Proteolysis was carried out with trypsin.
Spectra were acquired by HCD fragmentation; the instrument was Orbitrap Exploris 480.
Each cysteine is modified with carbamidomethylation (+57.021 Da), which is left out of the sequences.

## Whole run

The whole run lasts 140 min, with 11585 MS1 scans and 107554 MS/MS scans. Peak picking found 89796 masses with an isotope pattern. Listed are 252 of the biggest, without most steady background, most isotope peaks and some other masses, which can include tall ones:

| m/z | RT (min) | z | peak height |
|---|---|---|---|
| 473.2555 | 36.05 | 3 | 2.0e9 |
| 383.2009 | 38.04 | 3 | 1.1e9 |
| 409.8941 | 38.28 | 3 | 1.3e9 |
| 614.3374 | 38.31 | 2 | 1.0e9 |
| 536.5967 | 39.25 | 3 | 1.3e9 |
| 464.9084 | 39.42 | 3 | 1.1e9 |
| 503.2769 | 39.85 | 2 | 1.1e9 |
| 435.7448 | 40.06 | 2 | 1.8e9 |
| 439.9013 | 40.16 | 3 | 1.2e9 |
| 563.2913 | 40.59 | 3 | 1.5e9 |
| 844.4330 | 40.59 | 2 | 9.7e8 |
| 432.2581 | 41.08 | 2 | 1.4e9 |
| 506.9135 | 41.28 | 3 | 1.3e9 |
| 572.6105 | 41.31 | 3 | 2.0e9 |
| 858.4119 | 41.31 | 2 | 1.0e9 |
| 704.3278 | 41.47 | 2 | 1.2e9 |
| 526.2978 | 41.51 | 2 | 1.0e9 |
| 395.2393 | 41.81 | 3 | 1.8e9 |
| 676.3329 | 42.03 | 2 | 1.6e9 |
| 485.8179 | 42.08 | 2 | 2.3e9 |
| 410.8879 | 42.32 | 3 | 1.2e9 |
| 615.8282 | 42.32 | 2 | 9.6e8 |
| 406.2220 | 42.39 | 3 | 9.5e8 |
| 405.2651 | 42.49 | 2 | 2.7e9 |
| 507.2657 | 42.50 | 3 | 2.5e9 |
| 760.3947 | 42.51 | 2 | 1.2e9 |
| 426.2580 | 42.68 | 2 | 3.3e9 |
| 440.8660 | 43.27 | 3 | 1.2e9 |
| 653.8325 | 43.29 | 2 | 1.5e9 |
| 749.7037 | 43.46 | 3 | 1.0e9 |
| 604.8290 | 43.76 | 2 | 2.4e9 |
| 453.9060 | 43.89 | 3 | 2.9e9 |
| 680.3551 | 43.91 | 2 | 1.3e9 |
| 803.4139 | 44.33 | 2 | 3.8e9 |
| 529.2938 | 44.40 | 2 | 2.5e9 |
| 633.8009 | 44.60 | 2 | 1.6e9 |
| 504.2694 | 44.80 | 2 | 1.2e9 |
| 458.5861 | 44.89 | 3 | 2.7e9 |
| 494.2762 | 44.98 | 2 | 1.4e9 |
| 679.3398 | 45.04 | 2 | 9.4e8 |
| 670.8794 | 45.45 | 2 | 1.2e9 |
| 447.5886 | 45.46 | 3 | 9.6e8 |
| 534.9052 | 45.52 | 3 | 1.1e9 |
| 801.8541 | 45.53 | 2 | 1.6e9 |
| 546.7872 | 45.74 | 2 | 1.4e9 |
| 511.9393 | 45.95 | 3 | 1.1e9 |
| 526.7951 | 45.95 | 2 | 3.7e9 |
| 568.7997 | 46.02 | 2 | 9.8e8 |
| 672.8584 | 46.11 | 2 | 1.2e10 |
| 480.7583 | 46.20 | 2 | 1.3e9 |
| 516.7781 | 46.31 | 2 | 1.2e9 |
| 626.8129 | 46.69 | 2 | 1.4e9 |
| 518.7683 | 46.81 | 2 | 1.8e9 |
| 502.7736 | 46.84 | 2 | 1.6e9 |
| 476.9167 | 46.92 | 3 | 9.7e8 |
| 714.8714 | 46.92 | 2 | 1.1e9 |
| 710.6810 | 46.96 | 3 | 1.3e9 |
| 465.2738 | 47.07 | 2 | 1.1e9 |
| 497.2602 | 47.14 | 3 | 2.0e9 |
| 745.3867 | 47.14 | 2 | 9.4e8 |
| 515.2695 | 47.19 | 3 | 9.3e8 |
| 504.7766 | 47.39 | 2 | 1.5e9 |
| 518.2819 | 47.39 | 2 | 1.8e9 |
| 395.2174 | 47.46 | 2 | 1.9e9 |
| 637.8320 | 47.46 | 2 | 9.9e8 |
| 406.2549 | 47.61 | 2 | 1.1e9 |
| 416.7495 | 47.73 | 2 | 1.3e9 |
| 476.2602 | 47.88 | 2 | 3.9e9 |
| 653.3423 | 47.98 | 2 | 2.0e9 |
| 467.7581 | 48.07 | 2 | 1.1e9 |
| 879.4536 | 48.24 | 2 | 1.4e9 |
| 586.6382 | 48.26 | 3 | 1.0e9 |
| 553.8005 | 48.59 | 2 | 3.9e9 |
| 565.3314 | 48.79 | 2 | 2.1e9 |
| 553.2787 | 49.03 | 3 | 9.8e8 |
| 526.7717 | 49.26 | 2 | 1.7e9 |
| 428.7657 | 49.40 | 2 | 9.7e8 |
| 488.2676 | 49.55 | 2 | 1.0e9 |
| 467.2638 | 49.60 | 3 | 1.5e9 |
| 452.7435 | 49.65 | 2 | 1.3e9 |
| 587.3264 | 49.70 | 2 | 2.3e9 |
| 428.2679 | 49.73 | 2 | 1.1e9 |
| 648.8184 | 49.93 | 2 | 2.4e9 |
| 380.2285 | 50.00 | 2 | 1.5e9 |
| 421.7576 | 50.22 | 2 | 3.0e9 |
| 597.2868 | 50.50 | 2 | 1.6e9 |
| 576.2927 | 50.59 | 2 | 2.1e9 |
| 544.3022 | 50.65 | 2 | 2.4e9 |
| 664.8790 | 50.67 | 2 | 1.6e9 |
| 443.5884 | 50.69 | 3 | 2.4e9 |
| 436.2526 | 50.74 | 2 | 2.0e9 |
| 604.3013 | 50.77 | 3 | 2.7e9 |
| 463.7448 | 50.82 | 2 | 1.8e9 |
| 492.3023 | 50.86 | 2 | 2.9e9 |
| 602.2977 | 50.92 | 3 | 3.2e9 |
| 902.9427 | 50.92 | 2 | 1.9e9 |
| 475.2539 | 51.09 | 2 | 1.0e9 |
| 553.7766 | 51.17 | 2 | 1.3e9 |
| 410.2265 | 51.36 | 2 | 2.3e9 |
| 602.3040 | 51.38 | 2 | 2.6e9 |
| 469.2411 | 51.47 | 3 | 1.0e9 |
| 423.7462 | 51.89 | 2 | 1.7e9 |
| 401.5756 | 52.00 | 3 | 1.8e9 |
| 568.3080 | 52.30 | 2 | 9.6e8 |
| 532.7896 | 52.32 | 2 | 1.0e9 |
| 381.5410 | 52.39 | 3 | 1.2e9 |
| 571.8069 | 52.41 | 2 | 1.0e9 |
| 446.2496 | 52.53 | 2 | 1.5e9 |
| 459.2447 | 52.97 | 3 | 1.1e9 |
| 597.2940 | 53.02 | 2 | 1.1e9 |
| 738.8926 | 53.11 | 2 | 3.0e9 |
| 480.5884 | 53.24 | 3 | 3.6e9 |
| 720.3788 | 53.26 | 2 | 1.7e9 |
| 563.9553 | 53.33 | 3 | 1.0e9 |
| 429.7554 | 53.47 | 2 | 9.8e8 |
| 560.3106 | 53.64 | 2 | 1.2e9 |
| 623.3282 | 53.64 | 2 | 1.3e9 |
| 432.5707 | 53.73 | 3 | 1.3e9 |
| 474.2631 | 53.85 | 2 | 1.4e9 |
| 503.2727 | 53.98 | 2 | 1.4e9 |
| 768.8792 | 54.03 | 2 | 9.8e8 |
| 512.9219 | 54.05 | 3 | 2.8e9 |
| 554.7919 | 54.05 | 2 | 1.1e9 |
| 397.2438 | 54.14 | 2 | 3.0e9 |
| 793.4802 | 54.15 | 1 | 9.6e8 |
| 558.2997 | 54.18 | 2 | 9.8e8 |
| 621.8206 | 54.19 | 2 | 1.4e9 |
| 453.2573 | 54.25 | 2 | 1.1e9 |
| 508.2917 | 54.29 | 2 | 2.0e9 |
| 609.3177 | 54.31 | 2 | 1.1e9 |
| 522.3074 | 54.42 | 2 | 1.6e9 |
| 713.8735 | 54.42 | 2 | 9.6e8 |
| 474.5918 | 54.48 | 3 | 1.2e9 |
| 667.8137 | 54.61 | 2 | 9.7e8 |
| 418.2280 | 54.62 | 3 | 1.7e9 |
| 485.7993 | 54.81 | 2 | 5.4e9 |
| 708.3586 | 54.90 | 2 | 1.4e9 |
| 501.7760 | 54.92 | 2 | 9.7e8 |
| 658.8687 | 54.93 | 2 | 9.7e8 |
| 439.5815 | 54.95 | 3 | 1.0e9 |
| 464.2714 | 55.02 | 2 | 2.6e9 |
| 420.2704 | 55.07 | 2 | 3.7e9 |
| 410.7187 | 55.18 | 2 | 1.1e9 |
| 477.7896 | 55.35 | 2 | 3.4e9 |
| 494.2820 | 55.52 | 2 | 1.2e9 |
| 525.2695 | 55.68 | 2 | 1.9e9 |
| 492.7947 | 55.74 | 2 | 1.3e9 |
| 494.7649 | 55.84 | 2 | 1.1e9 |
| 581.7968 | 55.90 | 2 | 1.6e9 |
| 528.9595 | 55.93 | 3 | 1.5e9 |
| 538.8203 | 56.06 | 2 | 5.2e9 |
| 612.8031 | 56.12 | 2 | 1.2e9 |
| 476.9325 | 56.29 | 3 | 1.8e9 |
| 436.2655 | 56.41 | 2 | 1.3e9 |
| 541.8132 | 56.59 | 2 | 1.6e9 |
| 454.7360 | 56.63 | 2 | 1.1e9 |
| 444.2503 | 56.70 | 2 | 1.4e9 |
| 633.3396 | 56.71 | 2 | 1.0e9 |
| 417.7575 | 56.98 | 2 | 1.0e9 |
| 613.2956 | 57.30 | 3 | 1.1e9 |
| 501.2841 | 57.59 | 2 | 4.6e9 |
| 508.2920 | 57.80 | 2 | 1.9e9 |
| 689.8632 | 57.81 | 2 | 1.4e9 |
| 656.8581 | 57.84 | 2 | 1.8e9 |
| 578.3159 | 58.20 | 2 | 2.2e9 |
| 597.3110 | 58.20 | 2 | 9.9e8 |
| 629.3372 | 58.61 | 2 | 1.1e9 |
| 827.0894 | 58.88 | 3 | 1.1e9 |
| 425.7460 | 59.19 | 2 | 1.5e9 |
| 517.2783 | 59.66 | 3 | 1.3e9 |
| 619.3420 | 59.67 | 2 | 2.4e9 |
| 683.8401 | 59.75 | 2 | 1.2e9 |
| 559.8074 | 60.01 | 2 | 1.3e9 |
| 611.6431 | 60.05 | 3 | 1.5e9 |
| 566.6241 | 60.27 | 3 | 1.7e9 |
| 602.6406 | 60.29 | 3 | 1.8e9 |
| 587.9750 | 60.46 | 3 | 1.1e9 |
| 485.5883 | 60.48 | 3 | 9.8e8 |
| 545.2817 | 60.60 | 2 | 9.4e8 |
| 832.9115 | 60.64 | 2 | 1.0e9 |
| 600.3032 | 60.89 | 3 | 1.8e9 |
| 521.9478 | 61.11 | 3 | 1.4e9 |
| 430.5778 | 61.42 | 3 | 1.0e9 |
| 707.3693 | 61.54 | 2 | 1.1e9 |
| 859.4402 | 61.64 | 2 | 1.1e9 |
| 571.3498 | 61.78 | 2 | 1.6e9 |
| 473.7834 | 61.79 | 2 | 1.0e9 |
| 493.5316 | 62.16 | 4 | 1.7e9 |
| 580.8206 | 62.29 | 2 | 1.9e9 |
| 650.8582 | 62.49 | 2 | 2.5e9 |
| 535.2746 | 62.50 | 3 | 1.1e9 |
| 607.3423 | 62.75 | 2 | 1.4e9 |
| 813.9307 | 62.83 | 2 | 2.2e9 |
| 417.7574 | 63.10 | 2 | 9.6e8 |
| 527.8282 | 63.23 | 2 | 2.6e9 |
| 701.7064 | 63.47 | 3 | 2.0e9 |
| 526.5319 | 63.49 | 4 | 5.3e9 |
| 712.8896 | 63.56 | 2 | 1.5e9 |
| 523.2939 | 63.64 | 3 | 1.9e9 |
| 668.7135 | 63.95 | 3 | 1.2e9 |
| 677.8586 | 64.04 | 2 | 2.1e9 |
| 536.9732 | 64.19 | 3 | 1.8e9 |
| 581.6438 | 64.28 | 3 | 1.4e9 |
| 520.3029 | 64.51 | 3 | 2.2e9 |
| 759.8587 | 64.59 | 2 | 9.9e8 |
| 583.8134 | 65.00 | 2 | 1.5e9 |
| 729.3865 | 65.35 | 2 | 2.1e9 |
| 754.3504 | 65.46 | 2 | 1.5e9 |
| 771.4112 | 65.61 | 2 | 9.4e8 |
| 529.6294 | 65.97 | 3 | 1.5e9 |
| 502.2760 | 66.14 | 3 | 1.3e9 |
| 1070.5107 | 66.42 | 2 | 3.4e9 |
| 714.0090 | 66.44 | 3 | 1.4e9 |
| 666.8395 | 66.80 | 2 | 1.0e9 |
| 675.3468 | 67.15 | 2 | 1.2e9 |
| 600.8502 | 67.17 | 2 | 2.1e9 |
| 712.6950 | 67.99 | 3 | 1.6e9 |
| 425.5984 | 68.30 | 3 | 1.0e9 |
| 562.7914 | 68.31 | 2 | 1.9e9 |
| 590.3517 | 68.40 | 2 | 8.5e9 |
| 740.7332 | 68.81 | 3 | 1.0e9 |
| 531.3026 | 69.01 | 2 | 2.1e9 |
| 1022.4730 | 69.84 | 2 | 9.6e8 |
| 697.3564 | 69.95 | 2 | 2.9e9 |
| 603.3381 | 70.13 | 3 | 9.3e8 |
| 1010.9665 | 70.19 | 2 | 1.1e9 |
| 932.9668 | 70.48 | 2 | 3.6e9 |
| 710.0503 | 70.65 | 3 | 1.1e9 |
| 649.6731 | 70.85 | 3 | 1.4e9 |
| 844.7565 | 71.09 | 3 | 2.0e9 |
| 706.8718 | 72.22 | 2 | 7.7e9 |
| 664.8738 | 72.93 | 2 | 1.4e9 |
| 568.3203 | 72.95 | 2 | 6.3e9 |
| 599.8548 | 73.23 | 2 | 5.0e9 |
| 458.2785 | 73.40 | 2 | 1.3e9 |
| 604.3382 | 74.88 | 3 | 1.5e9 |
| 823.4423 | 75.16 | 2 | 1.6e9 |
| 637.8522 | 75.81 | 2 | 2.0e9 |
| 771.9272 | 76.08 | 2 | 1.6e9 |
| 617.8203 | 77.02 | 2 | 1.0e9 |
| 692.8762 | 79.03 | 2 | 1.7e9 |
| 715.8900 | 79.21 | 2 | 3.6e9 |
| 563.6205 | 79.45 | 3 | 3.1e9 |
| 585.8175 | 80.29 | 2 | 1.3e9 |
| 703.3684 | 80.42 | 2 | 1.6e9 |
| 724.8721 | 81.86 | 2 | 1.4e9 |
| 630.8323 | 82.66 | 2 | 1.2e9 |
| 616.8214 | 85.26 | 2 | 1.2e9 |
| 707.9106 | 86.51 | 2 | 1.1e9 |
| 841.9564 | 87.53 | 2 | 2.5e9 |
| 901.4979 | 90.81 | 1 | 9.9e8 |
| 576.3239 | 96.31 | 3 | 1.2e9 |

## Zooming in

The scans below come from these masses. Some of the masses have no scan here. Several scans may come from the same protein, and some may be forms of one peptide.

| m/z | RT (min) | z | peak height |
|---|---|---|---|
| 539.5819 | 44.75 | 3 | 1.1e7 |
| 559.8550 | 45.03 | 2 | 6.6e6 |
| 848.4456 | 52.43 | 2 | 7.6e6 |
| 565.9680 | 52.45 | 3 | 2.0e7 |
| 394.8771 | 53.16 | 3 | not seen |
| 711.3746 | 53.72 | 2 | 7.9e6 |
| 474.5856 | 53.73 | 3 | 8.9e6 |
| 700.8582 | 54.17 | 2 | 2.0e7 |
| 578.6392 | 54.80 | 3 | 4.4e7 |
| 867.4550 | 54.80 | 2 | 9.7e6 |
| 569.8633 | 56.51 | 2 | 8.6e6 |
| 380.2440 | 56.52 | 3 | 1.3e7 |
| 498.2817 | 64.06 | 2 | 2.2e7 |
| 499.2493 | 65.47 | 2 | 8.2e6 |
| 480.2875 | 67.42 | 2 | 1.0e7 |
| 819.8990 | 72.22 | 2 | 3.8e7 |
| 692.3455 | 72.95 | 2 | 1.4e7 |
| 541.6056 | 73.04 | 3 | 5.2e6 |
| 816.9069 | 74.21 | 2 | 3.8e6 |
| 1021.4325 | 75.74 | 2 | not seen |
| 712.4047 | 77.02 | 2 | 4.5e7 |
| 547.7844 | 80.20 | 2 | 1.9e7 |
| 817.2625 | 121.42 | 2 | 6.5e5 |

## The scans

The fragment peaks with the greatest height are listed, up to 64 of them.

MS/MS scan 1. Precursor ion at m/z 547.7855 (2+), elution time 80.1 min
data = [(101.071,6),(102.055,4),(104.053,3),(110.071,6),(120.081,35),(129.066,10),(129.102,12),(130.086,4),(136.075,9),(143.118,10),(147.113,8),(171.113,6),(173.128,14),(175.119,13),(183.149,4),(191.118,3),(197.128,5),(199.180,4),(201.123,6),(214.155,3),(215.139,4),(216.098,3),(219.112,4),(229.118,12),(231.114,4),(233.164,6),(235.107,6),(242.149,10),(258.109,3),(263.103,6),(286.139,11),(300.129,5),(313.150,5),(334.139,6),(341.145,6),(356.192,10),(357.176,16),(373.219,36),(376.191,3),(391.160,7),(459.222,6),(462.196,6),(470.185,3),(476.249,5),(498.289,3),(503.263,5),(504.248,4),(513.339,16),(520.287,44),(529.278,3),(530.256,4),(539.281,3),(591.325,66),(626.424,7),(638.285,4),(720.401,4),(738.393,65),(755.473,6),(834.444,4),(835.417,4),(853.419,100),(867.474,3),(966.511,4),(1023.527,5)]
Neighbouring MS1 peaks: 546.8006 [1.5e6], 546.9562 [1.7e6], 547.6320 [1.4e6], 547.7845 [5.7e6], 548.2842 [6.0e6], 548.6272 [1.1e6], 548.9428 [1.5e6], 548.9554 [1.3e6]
Candidate peptides: {"AGIDFAFPTR": "99%"}
Protein: Mechanosensitive ion channel family protein (EAJ06_02790, A0A3E4KX71, Bacteroides intestinalis)
Peak labels: 853.419 (y7), 591.325 (y5), 738.393 (y6), 520.287 (y4), 373.219 (y3), 120.081 (imm F), 357.176 (b4), 175.119 (y1), 229.118 (ID internal), 286.139 (GID internal), 143.118 (GI-CO internal), 356.192 (y3-NH3), 129.066 (b2), 242.149 (b3), 201.123 (ID-CO internal), 334.139 (DFA internal), 263.103 (DF internal), 235.107 (DF-CO internal), 171.113 (GI internal), 101.071 (a2), 1023.527 (y9), 503.263 (y4-NH3), 476.249 (a5), 219.112 (FA internal), 504.248 (b5), 835.417 (y7-H2O), 966.511 (y8), 214.155 (a3), 191.118 (FA-CO internal)

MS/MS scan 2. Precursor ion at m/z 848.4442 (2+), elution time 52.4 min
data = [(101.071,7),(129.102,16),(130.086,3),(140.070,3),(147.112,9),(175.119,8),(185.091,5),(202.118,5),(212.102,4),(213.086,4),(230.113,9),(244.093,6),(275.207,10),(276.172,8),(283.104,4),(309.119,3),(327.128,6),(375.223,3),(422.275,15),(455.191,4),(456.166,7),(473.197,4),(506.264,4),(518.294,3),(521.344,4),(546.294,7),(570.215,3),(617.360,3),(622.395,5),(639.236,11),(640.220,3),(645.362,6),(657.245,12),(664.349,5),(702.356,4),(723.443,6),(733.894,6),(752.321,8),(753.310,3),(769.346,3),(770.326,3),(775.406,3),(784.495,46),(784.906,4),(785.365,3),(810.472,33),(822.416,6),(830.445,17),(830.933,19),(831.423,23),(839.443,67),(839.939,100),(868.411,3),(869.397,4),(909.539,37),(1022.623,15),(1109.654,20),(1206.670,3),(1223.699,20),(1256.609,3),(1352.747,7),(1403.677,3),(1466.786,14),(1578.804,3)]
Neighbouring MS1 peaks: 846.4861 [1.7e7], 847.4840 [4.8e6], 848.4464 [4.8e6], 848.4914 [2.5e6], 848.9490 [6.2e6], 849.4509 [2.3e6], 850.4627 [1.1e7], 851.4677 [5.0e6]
Candidate peptides: {"QTNENSIVSTTVFKK": "99%"}
Protein: DUF4836 family protein (DWX27_12480, A0AAQ0LM89, Bacteroides intestinalis)
Peak labels: 839.939 (precursor-NH3^2+), 839.443 (precursor-H2O^2+), 909.539 (y8), 810.472 (y7), 1109.654 (y10), 1223.699 (y11), 129.102 (y1-H2O), 1022.623 (y9), 422.275 (y3), 1466.786 (y13), 657.245 (b6-NH3), 275.207 (y2), 230.113 (b2), 147.112 (y1), 276.172 (FK internal), 101.071 (a1), 1352.747 (y12), 327.128 (b3-NH3), 733.894 (y13^2+), 723.443 (y6), 244.093 (NE internal), 622.395 (y5), 202.118 (a2), 473.197 (b4), 869.397 (b8-NH3), 521.344 (y4), 455.191 (b4-H2O), 212.102 (b2-H2O), 213.086 (b2-NH3), 769.346 (b7-H2O), 770.326 (b7-NH3), 570.215 (b5-NH3), 1403.677 (b13-H2O), 868.411 (b8-H2O), 1256.609 (b12-H2O), 130.086 (y1-NH3), 1206.670 (y11-NH3)

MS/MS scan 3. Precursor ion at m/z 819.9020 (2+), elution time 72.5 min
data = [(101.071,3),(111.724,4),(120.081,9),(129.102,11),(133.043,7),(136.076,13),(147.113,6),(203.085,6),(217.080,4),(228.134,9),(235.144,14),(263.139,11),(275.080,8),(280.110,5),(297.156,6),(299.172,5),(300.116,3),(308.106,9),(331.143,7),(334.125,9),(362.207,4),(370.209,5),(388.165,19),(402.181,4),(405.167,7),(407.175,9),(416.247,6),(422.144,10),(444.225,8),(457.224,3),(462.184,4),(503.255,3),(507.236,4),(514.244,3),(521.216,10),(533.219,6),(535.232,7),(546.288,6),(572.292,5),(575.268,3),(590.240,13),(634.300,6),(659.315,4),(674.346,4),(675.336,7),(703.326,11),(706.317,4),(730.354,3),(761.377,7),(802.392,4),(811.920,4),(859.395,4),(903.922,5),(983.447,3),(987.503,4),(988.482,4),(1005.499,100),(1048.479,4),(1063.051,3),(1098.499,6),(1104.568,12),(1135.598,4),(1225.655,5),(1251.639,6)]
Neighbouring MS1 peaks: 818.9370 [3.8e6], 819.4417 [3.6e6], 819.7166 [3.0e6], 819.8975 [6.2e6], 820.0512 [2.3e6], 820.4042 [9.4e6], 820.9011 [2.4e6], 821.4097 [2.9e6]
Candidate peptides: {"INCFVPFSGAAQAEK": "99%"}
Protein: Glycosyltransferase family 2 protein (DWX27_19965, A0AAQ0LK49, Bacteroides intestinalis)
Peak labels: 1005.499 (y10), 388.165 (b3), 1104.568 (y11), 129.102 (y1-H2O), 521.216 (NCFV internal), 407.175 (CFV internal), 120.081 (imm F), 228.134 (b2), 535.232 (b4), 133.043 (imm C(cam)), 761.377 (y8), 1251.639 (y12), 147.113 (y1), 546.288 (y5), 634.300 (b5), 674.346 (y7), 507.236 (a4), 988.482 (y10-NH3), 503.255 (y10^2+), 101.071 (imm Q)

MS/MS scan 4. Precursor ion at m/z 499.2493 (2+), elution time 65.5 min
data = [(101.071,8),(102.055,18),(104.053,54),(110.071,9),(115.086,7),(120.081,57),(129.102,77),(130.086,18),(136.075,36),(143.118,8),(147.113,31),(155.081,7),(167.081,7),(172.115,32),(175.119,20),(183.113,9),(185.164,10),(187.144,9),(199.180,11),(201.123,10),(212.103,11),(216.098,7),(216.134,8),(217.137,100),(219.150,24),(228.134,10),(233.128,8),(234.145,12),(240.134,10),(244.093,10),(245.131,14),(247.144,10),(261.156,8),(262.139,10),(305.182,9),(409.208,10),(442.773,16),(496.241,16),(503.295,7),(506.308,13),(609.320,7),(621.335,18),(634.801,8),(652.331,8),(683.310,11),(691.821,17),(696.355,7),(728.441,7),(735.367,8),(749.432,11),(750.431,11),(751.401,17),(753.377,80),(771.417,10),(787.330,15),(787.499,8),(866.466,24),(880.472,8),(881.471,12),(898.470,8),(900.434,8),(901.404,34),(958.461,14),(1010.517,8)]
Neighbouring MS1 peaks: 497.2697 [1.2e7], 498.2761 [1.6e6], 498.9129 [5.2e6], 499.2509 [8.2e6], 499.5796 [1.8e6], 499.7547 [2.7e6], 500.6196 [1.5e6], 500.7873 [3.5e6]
Candidate peptides: {"MLGSLSFDK": "90%"}
Protein: DUF4836 family protein (DWX27_12480, A0AAQ0LM89, Bacteroides intestinalis)
Peak labels: 217.137 (a2), 753.377 (y7), 129.102 (y1-H2O), 120.081 (imm F), 104.053 (imm M), 147.113 (y1), 866.466 (y8), 130.086 (y1-NH3), 496.241 (y4), 245.131 (b2), 409.208 (y3), 262.139 (y2), 735.367 (y7-H2O), 609.320 (y5), 696.355 (y6)
Another precursor seems to contribute: INEEEMKDAFLR [z=3] - 175.119 (y1), 228.134 (b2), 506.308 (y4), 621.335 (y5), 749.432 (y6), 880.472 (y7)

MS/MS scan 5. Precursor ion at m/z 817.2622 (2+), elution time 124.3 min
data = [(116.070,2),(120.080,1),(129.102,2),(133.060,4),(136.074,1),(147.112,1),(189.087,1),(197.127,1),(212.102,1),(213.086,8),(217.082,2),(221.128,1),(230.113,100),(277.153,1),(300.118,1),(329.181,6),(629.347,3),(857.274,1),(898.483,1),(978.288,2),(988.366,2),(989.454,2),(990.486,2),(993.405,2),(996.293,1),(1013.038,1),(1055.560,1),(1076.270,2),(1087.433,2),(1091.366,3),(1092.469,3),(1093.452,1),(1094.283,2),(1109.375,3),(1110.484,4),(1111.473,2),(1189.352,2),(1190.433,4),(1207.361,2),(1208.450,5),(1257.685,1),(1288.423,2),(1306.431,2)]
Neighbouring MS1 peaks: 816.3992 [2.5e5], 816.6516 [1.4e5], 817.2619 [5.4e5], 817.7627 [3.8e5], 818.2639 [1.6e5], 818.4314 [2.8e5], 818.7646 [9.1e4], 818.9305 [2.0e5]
Candidate peptides: not identified

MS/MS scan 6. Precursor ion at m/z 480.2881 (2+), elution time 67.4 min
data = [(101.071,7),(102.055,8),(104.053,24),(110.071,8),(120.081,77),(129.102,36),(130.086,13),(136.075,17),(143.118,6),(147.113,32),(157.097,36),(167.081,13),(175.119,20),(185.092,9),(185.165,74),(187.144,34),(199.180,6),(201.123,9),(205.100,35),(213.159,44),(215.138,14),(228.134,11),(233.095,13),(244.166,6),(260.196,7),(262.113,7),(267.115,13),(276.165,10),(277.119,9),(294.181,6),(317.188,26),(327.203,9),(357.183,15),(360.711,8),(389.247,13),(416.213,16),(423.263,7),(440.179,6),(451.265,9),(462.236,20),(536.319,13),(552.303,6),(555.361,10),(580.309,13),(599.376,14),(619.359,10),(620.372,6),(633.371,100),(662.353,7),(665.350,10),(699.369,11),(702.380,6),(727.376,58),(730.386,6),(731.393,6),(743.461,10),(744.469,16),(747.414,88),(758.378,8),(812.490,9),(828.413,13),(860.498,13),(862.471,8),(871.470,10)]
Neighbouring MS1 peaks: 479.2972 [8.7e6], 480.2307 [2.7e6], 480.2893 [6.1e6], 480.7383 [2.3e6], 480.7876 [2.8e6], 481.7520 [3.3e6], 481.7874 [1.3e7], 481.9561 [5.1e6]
Candidate peptides: {"VLNPFITR": "99%"}
Protein: Mechanosensitive ion channel family protein (EAJ06_02790, A0A3E4KX71, Bacteroides intestinalis)
Peak labels: 633.371 (y5), 747.414 (y6), 120.081 (imm F), 185.165 (a2), 213.159 (b2), 187.144 (IT-CO internal), 317.188 (y5^2+), 175.119 (y1), 215.138 (IT internal), 860.498 (y7), 389.247 (y3), 536.319 (y4), 228.134 (LN internal), 276.165 (y2), 327.203 (b3), 730.386 (y6-NH3)

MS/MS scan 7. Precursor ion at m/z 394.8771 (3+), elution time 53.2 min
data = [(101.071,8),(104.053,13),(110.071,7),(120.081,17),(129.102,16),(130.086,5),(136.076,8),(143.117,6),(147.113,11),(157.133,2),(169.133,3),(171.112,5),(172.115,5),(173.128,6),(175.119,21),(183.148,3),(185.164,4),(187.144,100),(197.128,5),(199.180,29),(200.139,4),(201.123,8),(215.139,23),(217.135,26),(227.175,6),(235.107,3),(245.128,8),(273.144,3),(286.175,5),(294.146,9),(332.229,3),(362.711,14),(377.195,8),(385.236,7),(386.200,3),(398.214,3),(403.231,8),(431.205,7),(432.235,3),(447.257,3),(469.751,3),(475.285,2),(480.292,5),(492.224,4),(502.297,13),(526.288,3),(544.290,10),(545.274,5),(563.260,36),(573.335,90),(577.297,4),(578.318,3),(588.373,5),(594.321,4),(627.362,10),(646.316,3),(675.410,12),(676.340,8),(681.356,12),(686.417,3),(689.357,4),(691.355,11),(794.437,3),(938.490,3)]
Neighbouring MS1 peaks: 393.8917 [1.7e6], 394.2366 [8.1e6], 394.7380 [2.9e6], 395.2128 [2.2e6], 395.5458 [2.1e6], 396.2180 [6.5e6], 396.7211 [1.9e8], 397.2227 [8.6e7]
Against scan 4, this peptide measures about 185.13 Da heavier. The peaks in common include scan 4's b2 and y1. Shifted by that mass: scan 4's y2 to 447.257 (y4 here), y3 to 594.321 (y5 here), y4 to 681.356 (y6 here), y5 to 794.437 (y7 here), y7 to 938.490 (y9 here).
Candidate peptides: {"MLGSLSFDKGK": "99%"}
Protein: DUF4836 family protein (DWX27_12480, A0AAQ0LM89, Bacteroides intestinalis)
Peak labels: 217.135 (a2), 120.081 (imm F), 129.102 (y1-H2O), 104.053 (imm M), 681.356 (y6), 147.113 (y1), 245.128 (b2), 130.086 (y1-NH3), 577.297 (y5-NH3), 594.321 (y5), 526.288 (y10^2+), 332.229 (y3), 469.751 (y9^2+), 447.257 (y4), 938.490 (y9), 432.235 (y8-H2O^2+), 794.437 (y7)

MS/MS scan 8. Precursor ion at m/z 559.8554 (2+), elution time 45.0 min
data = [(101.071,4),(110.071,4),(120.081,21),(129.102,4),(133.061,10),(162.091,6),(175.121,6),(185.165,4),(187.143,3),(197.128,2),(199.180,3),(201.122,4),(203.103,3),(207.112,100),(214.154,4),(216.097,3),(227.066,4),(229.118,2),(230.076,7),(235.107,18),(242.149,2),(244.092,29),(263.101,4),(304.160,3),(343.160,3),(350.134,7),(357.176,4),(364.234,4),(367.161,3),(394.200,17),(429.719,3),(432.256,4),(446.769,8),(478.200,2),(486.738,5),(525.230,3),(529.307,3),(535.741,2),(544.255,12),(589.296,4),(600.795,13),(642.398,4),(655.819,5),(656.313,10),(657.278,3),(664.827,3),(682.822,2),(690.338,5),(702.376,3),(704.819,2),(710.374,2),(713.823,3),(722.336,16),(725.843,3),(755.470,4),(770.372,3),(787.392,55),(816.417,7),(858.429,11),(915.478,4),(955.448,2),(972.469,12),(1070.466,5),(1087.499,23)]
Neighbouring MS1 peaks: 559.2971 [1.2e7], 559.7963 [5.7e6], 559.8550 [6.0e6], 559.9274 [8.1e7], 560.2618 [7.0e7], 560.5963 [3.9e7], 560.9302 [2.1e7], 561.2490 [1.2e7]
Candidate peptides: {"LIHIIPERK": "90%"}
Protein: Glycosyltransferase family 2 protein (DWX27_19965, A0AAQ0LK49, Bacteroides intestinalis)
Peak labels: 446.769 (y7^2+), 364.234 (b3), 755.470 (y6), 432.256 (y3), 642.398 (y5), 110.071 (imm H), 129.102 (y1-H2O), 199.180 (a2), 529.307 (y4)

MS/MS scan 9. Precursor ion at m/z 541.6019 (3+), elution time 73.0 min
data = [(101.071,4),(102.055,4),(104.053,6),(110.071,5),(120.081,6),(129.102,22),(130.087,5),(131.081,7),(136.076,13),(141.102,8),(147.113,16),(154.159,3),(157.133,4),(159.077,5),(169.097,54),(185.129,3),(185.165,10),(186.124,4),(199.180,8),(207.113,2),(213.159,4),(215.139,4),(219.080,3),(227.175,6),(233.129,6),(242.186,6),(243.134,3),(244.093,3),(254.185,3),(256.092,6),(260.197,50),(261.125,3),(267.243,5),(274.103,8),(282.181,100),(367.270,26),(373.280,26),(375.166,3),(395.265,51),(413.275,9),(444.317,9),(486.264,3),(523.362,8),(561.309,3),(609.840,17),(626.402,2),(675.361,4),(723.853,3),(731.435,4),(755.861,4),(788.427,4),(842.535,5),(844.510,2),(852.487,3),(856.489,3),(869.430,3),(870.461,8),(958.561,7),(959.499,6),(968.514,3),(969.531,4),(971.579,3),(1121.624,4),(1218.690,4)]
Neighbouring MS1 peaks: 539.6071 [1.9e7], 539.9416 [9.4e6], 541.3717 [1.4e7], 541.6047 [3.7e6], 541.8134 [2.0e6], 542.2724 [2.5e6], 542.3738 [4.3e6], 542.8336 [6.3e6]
Candidate peptides: {"ASDMPYNIDLKDLK": "90%"}
Protein: DUF4836 family protein (DWX27_12480, A0AAQ0LM89, Bacteroides intestinalis)
Peak labels: 260.197 (y2), 129.102 (y1-H2O), 609.840 (y10^2+), 147.113 (y1), 136.076 (imm Y), 274.103 (b3), 131.081 (a2), 958.561 (y8), 256.092 (b3-H2O), 104.053 (imm M), 242.186 (y2-H2O), 159.077 (b2), 130.087 (y1-NH3), 675.361 (y11^2+), 1121.624 (y9), 1218.690 (y10), 731.435 (y6), 561.309 (y9^2+), 375.166 (PYN internal), 844.510 (y7)

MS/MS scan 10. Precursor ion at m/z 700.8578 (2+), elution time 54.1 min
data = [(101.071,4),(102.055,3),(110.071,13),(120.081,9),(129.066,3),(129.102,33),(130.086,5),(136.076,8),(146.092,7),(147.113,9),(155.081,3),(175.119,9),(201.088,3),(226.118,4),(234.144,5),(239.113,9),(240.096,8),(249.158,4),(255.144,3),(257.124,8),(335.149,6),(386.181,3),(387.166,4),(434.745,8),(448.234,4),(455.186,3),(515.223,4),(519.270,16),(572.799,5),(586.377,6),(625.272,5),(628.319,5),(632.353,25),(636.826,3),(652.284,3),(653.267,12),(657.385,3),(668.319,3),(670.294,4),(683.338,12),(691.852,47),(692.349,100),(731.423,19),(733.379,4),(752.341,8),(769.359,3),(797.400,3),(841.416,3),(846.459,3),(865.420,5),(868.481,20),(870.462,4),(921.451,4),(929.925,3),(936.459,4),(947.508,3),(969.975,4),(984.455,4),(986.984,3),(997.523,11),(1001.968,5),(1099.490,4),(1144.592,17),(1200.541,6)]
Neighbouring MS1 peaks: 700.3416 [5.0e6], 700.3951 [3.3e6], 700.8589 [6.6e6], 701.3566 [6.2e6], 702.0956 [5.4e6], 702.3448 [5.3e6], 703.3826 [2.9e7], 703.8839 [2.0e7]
Candidate peptides: {"QQFEHVIALCR": "50%", "QQFEHVIAICR": "50%"}
The sequence fits with Ile and with Leu.
Protein: Nucleotide modification associated domain-containing protein (BILFYP9_04863, A0A6N2XGX0, Bacteroides intestinalis)
Peak labels, taking the likeliest candidate: 692.349 (precursor-NH3^2+), 691.852 (precursor-H2O^2+), 632.353 (y5), 868.481 (y7), 731.423 (y6), 1144.592 (y9), 519.270 (y4), 110.071 (imm H), 653.267 (b5-NH3), 997.523 (y8), 175.119 (y1), 239.113 (b2-H2O), 120.081 (imm F), 257.124 (b2), 752.341 (b6-NH3), 240.096 (b2-NH3), 434.745 (y7^2+), 335.149 (y2), 572.799 (y9^2+), 628.319 (y10-NH3^2+), 865.420 (b7-NH3), 448.234 (y3), 387.166 (b3-NH3), 101.071 (a1), 515.223 (b4-H2O), 936.459 (b8-NH3), 670.294 (b5), 102.055 (imm E), 636.826 (y10^2+), 386.181 (b3-H2O), 652.284 (b5-H2O), 769.359 (b6)

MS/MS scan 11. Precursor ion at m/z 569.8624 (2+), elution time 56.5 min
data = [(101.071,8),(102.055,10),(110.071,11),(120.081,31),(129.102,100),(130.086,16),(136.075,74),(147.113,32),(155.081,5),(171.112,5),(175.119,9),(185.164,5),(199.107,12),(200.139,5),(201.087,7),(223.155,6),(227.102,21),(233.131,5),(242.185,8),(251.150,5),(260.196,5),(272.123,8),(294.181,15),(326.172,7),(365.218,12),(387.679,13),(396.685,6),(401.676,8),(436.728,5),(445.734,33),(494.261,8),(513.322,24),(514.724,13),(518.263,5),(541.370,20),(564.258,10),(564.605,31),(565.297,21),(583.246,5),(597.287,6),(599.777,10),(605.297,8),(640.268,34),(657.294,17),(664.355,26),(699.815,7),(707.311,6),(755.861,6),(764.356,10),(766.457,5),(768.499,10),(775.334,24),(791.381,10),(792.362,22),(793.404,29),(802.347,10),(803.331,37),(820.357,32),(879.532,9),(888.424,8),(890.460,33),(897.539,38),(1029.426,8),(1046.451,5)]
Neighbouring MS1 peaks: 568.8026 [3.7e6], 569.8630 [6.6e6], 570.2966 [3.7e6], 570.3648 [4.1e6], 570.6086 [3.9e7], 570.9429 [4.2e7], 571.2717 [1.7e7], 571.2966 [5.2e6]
Candidate peptides: {"IKENIPALLK": "99%"}
Protein: DUF4836 family protein (DWX27_12480, A0AAQ0LM89, Bacteroides intestinalis)
Peak labels: 129.102 (y1-H2O), 897.539 (y8), 147.113 (y1), 513.322 (y9^2+), 541.370 (y5), 130.086 (y1-NH3), 102.055 (imm E), 768.499 (y7), 879.532 (b8), 242.185 (b2), 260.196 (y2)
Another precursor seems to contribute: QADREGYPEVAEAFK [z=3] - 294.181 (y2), 365.218 (y3), 494.261 (y4), 565.297 (y5), 657.294 (b6), 793.404 (y7), 820.357 (b7), 890.460 (y8), 1046.451 (b9)

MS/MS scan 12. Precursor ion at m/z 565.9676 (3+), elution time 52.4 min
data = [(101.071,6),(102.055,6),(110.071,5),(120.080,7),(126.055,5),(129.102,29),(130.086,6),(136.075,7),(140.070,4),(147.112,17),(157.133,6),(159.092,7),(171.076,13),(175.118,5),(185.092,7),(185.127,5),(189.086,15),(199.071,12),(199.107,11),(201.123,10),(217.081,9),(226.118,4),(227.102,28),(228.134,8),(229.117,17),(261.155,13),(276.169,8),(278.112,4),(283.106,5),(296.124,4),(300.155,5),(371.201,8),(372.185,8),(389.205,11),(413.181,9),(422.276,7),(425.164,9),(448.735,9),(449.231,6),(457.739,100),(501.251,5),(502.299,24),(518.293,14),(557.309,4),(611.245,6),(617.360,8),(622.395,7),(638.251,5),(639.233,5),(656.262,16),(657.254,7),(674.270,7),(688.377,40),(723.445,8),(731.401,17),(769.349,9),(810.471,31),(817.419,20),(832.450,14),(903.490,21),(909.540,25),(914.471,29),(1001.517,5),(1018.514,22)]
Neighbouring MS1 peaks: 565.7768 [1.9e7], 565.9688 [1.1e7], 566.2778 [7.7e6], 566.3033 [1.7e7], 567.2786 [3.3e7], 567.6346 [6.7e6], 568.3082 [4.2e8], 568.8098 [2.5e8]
The same neutral mass as scan 2, at another charge and at about the same time. Shared peaks include that scan's y1, y3, y5, y6, y7 and y8.
Candidate peptides: {"QTNENSIVSTTVFKK": "99%"}
Protein: DUF4836 family protein (DWX27_12480, A0AAQ0LM89, Bacteroides intestinalis)
Peak labels: 810.471 (y7), 129.102 (y1-H2O), 909.540 (y8), 147.112 (y1), 656.262 (b6-H2O), 769.349 (b7-H2O), 723.445 (y6), 120.080 (imm F), 657.254 (b6-NH3), 674.270 (b6), 622.395 (y5), 422.276 (y3), 102.055 (imm E), 130.086 (y1-NH3), 101.071 (a1)
Another precursor seems to contribute: IDATNVEITR [z=2] - 175.118 (y1), 229.117 (b2), 300.155 (b3), 518.293 (y4), 617.360 (y5), 731.401 (y6), 832.450 (y7), 903.490 (y8), 1018.514 (y9)

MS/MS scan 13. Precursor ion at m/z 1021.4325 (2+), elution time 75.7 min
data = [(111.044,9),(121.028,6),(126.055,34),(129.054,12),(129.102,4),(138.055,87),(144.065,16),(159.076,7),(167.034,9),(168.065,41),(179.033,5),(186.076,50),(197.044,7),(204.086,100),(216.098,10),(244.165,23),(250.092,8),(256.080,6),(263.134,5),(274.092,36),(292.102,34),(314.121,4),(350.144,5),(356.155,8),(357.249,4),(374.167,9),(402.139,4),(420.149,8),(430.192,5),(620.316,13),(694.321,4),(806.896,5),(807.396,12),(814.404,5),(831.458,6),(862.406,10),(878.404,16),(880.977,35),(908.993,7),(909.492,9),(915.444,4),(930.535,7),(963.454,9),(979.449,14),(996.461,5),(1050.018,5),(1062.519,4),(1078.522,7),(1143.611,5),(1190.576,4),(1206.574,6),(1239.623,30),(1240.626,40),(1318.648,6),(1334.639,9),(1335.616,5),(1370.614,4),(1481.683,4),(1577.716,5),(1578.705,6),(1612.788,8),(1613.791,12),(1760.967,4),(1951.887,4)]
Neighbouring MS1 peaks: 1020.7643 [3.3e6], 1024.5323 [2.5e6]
Candidate peptides: unassigned
Part of the spectrum fits: SIMQTFGAQVTPSPSM[+15.9949]STR [z=2] - 694.321 (y6), 878.404 (y8), 979.449 (y9), 1078.522 (y10), 1206.574 (y11), 1334.639 (y13)

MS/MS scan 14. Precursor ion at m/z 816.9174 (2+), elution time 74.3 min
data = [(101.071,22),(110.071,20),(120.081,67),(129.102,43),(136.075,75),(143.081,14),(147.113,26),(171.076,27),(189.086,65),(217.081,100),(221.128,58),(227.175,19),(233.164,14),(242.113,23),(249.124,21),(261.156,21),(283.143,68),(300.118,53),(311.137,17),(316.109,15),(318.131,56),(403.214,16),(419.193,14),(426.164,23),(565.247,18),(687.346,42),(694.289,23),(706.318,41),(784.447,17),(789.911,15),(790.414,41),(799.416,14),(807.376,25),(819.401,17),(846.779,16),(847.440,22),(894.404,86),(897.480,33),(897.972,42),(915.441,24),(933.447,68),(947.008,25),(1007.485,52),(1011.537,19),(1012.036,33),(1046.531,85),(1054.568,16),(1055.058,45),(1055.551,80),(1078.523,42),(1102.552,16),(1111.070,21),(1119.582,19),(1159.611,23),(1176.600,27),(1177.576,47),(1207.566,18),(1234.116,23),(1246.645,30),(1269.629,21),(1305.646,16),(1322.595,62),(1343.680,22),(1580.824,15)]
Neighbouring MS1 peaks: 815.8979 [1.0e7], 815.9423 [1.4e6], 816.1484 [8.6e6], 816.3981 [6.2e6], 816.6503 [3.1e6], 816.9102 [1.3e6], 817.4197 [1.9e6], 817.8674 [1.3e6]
Candidate peptides: {"VTDASIINISSEPMR": "90%"}
Protein: Mechanosensitive ion channel family protein (EAJ06_02790, A0A3E4KX71, Bacteroides intestinalis)
Peak labels: 1046.531 (y9), 933.447 (y8), 706.318 (y6), 1246.645 (y11), 915.441 (y8-H2O), 1159.611 (y10), 819.401 (y7), 403.214 (y3)
Another precursor seems to contribute: YFDEALSLESDSEK [z=2] - 147.113 (y1), 311.137 (b2), 426.164 (b3), 565.247 (y5), 694.289 (y6), 807.376 (y7), 894.404 (y8), 1007.485 (y9), 1078.523 (y10), 1207.566 (y11), 1322.595 (y12)

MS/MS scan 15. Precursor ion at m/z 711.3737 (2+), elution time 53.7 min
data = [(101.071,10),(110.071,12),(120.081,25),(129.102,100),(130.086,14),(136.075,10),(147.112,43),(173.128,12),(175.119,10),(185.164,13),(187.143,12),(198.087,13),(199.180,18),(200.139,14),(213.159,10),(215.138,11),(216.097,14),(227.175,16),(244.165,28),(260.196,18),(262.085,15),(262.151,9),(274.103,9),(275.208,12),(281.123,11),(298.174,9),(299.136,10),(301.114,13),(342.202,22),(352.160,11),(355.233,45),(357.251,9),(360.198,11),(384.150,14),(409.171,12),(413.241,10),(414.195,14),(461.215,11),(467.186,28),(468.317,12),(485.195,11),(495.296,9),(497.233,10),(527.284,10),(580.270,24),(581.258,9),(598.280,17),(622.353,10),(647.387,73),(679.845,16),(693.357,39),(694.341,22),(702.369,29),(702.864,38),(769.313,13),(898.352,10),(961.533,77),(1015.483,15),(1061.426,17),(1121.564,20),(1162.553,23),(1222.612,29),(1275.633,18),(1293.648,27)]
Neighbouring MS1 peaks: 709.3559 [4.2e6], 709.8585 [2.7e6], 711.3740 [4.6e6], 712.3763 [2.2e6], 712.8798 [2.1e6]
Candidate peptides: {"KATCPIENTFLK": "99%"}
Protein: DUF4836 family protein (DWX27_12480, A0AAQ0LM89, Bacteroides intestinalis)
Peak labels: 129.102 (y1-H2O), 961.533 (y8), 147.112 (y1), 702.864 (precursor-NH3^2+), 702.369 (precursor-H2O^2+), 1222.612 (y10), 1293.648 (y11), 120.081 (imm F), 1162.553 (b10), 1121.564 (y9), 260.196 (y2), 1275.633 (b11), 1015.483 (b9), 200.139 (b2), 130.086 (y1-NH3), 461.215 (b4), 622.353 (y5)

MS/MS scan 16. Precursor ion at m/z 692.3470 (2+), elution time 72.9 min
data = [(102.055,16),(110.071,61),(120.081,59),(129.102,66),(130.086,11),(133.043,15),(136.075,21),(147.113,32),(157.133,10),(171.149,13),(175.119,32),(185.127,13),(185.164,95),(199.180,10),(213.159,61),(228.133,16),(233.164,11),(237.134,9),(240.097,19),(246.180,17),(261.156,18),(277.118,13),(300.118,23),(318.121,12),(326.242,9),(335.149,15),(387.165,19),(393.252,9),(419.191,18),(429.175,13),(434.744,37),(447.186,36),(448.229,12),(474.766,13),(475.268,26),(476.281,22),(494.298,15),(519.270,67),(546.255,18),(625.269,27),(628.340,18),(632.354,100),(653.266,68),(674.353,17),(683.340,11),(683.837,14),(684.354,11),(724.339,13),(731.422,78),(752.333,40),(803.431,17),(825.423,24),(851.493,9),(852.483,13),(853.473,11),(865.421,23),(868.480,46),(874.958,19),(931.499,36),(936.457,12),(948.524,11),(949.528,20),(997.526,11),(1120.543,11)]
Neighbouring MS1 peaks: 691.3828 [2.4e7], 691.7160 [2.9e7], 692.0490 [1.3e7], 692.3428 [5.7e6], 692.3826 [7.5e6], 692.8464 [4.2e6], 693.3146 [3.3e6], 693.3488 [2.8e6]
Candidate peptides: {"[-17.0265]-QQFEHVIALCR": "50%", "[-17.0265]-QQFEHVIAICR": "50%"}
The sequence fits with Ile and with Leu.
Protein: Nucleotide modification associated domain-containing protein (BILFYP9_04863, A0A6N2XGX0, Bacteroides intestinalis)
Peak labels, taking the likeliest candidate: 632.354 (y5), 185.164 (VI-CO internal), 731.422 (y6), 653.266 (b5), 519.270 (y4), 213.159 (VI internal), 110.071 (imm H), 120.081 (imm F), 868.480 (y7), 752.333 (b6), 434.744 (y7^2+), 175.119 (y1), 625.269 (a5), 865.421 (b7), 387.165 (b3), 240.097 (b2), 102.055 (imm E), 133.043 (imm C(cam)), 335.149 (y2), 683.837 (precursor-NH3^2+), 724.339 (a6), 185.127 (IA internal), 277.118 (FE internal), 936.457 (b8), 318.121 (y2-NH3), 448.229 (y3), 997.526 (y8), 683.340 (precursor-H2O^2+), 157.133 (IA-CO internal), 237.134 (HV internal)

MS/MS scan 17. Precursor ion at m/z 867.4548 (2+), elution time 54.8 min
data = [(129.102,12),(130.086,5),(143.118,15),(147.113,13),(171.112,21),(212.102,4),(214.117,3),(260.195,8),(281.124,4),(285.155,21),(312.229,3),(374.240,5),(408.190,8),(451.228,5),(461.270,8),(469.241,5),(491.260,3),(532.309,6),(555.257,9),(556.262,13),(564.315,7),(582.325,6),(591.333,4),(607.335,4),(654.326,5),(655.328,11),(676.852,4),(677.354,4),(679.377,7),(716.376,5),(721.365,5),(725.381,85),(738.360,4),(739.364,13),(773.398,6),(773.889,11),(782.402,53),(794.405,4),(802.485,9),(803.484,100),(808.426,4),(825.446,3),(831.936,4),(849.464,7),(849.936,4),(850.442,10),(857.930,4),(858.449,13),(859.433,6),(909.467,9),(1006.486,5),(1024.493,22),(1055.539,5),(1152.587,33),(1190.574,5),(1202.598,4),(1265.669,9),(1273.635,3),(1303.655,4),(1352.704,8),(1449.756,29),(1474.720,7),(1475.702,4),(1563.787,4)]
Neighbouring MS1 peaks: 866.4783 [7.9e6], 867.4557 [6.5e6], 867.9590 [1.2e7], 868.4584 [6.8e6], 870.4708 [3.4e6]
Candidate peptides: {"AVNPSIKDTEFASNIK": "99%"}
Protein: DUF4836 family protein (DWX27_12480, A0AAQ0LM89, Bacteroides intestinalis)
Peak labels: 725.381 (y13^2+), 782.402 (y14^2+), 1152.587 (y10), 1449.756 (y13), 1024.493 (y9), 171.112 (b2), 285.155 (b3), 143.118 (a2), 858.449 (precursor-H2O^2+), 147.113 (y1), 129.102 (y1-H2O), 773.889 (y14-NH3^2+), 909.467 (y8), 1265.669 (y11), 461.270 (y4), 1352.704 (y12), 260.195 (y2), 564.315 (b6-H2O), 679.377 (y6), 1474.720 (b14), 773.398 (y14-H2O^2+), 532.309 (y5), 582.325 (b6), 716.376 (y13-H2O^2+), 130.086 (y1-NH3), 1055.539 (b10), 451.228 (b5-H2O), 374.240 (y3), 1006.486 (y9-H2O), 469.241 (b5), 1563.787 (y14), 794.405 (b15^2+), 831.936 (y15^2+), 808.426 (y7), 677.354 (y12^2+ M+1), 1202.598 (b11), 676.852 (y12^2+), 212.102 (NP internal), 825.446 (b8), 1273.635 (b12), 214.117 (VN internal)

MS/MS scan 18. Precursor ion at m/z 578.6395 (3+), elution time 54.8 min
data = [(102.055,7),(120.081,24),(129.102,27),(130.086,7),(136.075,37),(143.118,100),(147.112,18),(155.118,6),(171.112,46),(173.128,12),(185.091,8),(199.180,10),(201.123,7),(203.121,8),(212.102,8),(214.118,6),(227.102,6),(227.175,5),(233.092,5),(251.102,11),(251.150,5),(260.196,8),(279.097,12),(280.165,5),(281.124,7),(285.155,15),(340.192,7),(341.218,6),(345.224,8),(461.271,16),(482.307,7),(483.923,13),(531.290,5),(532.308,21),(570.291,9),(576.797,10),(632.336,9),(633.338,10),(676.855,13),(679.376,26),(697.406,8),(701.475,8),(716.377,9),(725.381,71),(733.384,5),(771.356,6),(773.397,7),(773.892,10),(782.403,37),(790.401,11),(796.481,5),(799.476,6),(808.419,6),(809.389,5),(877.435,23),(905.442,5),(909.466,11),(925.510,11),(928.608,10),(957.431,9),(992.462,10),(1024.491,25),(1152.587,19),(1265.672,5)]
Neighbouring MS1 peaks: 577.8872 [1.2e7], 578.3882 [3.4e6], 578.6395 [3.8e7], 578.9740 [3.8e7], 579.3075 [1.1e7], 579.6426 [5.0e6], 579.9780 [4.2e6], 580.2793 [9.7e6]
The same neutral mass as scan 17, in a different charge state and at about the same time. Shared peaks include that scan's y7, y8, y9, y10, y11, y12^2+, y13^2+ and y14^2+.
Candidate peptides: {"AVNPSIKDTEFASNIK": "99%"}
Protein: DUF4836 family protein (DWX27_12480, A0AAQ0LM89, Bacteroides intestinalis)
Peak labels: 143.118 (a2), 725.381 (y13^2+), 171.112 (b2), 782.403 (y14^2+), 129.102 (y1-H2O), 679.376 (y6), 1024.491 (y9), 120.081 (imm F), 532.308 (y5), 1152.587 (y10), 147.112 (y1), 461.271 (y4), 285.155 (b3), 676.855 (y12^2+), 483.923 (y13^3+), 173.128 (SI-CO internal), 790.401 (y7-H2O), 909.466 (y8), 773.892 (y14-NH3^2+), 633.338 (y11^2+), 576.797 (y10^2+), 716.377 (y13-H2O^2+), 185.091 (PS internal), 212.102 (NP internal), 260.196 (y2), 773.397 (y14-H2O^2+), 130.086 (y1-NH3), 201.123 (SI internal), 102.055 (imm E), 340.192 (y6^2+), 808.419 (y7), 214.118 (VN internal), 1265.672 (y11)

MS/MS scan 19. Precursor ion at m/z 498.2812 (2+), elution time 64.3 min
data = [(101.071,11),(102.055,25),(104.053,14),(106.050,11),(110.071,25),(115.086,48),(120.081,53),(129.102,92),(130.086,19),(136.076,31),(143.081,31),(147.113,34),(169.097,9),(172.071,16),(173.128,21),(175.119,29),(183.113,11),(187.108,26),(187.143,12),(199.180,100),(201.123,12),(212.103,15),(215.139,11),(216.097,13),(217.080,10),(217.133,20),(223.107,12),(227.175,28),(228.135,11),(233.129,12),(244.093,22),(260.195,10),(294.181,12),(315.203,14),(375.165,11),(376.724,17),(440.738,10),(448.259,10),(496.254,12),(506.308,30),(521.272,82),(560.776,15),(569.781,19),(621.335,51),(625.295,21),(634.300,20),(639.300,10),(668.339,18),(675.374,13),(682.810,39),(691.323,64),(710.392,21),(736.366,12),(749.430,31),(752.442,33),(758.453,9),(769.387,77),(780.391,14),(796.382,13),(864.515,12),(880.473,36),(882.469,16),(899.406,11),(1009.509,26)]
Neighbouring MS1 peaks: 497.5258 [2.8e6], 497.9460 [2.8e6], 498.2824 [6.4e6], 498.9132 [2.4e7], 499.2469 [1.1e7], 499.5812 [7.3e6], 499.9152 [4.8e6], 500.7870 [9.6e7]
Candidate peptides: {"IITFPNYK": "99%"}
Protein: Mechanosensitive ion channel family protein (EAJ06_02790, A0A3E4KX71, Bacteroides intestinalis)
Peak labels: 199.180 (a2), 129.102 (y1-H2O), 521.272 (y4), 769.387 (y6), 120.081 (imm F), 147.113 (y1), 136.076 (imm Y), 227.175 (b2), 130.086 (y1-NH3), 668.339 (y5), 882.469 (y7), 375.165 (PNY internal)
Another precursor seems to contribute: INEEEMKDAFLR [z=3] - 175.119 (y1), 228.135 (b2), 506.308 (y4), 621.335 (y5), 749.430 (y6), 880.473 (y7), 1009.509 (y8)

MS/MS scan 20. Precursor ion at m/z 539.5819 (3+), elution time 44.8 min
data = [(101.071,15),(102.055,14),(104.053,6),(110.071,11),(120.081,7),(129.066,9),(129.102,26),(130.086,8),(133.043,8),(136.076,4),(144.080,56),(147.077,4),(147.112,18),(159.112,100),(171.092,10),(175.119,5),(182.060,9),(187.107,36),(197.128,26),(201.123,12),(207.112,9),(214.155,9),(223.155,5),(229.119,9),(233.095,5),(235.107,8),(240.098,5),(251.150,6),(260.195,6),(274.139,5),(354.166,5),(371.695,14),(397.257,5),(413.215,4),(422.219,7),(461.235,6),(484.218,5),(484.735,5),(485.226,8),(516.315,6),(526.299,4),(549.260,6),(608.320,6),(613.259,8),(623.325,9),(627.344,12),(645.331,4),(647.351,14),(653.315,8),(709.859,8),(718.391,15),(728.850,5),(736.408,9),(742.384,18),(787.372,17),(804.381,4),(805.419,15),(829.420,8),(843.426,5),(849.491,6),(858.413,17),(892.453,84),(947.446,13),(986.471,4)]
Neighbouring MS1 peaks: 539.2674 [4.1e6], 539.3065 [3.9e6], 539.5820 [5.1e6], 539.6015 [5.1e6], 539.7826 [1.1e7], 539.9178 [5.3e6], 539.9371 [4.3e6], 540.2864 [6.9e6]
Candidate peptides: {"QIEMEQACTEHLK": "99%"}
Protein: Glycosyltransferase family 2 protein (DWX27_19965, A0AAQ0LK49, Bacteroides intestinalis)
Peak labels: 129.102 (y1-H2O), 147.112 (y1), 858.413 (y7), 787.372 (y6), 101.071 (a1), 102.055 (imm E), 627.344 (y5), 110.071 (imm H), 214.155 (a2), 613.259 (b5-H2O), 133.043 (imm C(cam)), 130.086 (y1-NH3), 485.226 (y8-NH3^2+), 549.260 (y9-H2O^2+), 104.053 (imm M), 260.195 (y2), 354.166 (b3-NH3), 484.735 (y8-H2O^2+), 484.218 (b4-H2O), 397.257 (y3), 986.471 (y8), 526.299 (y4)

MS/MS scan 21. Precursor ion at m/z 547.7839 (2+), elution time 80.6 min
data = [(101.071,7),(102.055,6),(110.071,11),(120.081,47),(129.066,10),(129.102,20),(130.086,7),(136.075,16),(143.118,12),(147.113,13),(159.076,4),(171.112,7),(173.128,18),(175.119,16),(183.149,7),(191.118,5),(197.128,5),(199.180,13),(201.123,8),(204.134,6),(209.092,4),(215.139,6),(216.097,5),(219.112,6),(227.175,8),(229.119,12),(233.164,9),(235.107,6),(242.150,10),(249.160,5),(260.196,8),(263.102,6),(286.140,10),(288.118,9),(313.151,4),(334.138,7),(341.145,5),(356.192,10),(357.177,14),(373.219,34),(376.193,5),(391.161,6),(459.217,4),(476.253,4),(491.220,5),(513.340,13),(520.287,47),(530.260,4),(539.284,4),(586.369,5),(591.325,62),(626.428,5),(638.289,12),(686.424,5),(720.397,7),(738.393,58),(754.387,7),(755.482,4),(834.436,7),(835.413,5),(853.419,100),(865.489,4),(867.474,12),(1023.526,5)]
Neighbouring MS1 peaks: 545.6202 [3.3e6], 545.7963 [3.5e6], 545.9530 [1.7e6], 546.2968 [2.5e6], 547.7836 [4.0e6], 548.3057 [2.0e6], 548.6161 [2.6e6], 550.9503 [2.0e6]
The same precursor as scan 1 and at about the same time. The peaks in common include scan 1's b4, y1, y3, y4, y5, y6, y7 and y9.
Candidate peptides: {"AGIDFAFPTR": "99%"}
Protein: Mechanosensitive ion channel family protein (EAJ06_02790, A0A3E4KX71, Bacteroides intestinalis)
Peak labels: 853.419 (y7), 591.325 (y5), 738.393 (y6), 120.081 (imm F), 520.287 (y4), 373.219 (y3), 175.119 (y1), 357.177 (b4), 143.118 (GI-CO internal), 229.119 (ID internal), 242.150 (b3), 286.140 (GID internal), 356.192 (y3-NH3), 129.066 (b2), 201.123 (ID-CO internal), 171.112 (GI internal), 334.138 (DFA internal), 101.071 (a2), 235.107 (DF-CO internal), 263.102 (DF internal), 219.112 (FA internal), 191.118 (FA-CO internal), 835.413 (y7-H2O), 1023.526 (y9)

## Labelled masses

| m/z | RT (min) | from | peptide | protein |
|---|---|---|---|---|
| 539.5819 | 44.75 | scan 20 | QIEMEQACTEHLK | Glycosyltransferase family 2 protein (A0AAQ0LK49) |
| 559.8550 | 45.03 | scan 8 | LIHIIPERK | Glycosyltransferase family 2 protein (A0AAQ0LK49) |
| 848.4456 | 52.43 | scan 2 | QTNENSIVSTTVFKK | DUF4836 family protein (A0AAQ0LM89) |
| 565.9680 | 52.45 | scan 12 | QTNENSIVSTTVFKK | DUF4836 family protein (A0AAQ0LM89) |
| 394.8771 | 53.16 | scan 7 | MLGSLSFDKGK | DUF4836 family protein (A0AAQ0LM89) |
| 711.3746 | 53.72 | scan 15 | KATCPIENTFLK | DUF4836 family protein (A0AAQ0LM89) |
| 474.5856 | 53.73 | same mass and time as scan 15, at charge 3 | KATCPIENTFLK | DUF4836 family protein (A0AAQ0LM89) |
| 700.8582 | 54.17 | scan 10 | QQFEHVIALCR (I or L uncertain) | Nucleotide modification associated domain-containing protein (A0A6N2XGX0) |
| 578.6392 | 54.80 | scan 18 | AVNPSIKDTEFASNIK | DUF4836 family protein (A0AAQ0LM89) |
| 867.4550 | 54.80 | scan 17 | AVNPSIKDTEFASNIK | DUF4836 family protein (A0AAQ0LM89) |
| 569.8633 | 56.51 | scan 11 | IKENIPALLK | DUF4836 family protein (A0AAQ0LM89) |
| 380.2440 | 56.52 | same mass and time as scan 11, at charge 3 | IKENIPALLK | DUF4836 family protein (A0AAQ0LM89) |
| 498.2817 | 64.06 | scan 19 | IITFPNYK | Mechanosensitive ion channel family protein (A0A3E4KX71) |
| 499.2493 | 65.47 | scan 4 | MLGSLSFDK | DUF4836 family protein (A0AAQ0LM89) |
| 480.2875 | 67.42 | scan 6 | VLNPFITR | Mechanosensitive ion channel family protein (A0A3E4KX71) |
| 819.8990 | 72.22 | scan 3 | INCFVPFSGAAQAEK | Glycosyltransferase family 2 protein (A0AAQ0LK49) |
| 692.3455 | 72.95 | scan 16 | [-17.0265]-QQFEHVIALCR (I or L uncertain) | Nucleotide modification associated domain-containing protein (A0A6N2XGX0) |
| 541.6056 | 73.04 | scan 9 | ASDMPYNIDLKDLK | DUF4836 family protein (A0AAQ0LM89) |
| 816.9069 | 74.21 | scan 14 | VTDASIINISSEPMR | Mechanosensitive ion channel family protein (A0A3E4KX71) |
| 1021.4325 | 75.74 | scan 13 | unknown | - |
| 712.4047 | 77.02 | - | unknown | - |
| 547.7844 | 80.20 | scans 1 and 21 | AGIDFAFPTR | Mechanosensitive ion channel family protein (A0A3E4KX71) |
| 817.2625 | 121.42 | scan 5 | unknown | - |

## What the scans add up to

- Scans 1, 6, 14, 19 and 21: 4 peptides of Mechanosensitive ion channel family protein (EAJ06_02790, A0A3E4KX71, Bacteroides intestinalis). These scans cover residues 38-45, 224-246 and 331-340 of its 357 residues.
- Scans 2, 4, 7, 9, 11, 12, 15, 17 and 18: 7 peptides of DUF4836 family protein (DWX27_12480, A0AAQ0LM89, Bacteroides intestinalis). These scans cover residues 176-200, 227-251, 274-285 and 423-438 of its 518 residues.
- Scans 3, 8 and 20: 3 peptides of Glycosyltransferase family 2 protein (DWX27_19965, A0AAQ0LK49, Bacteroides intestinalis). These scans cover residues 4-18, 210-222 and 301-309 of its 487 residues.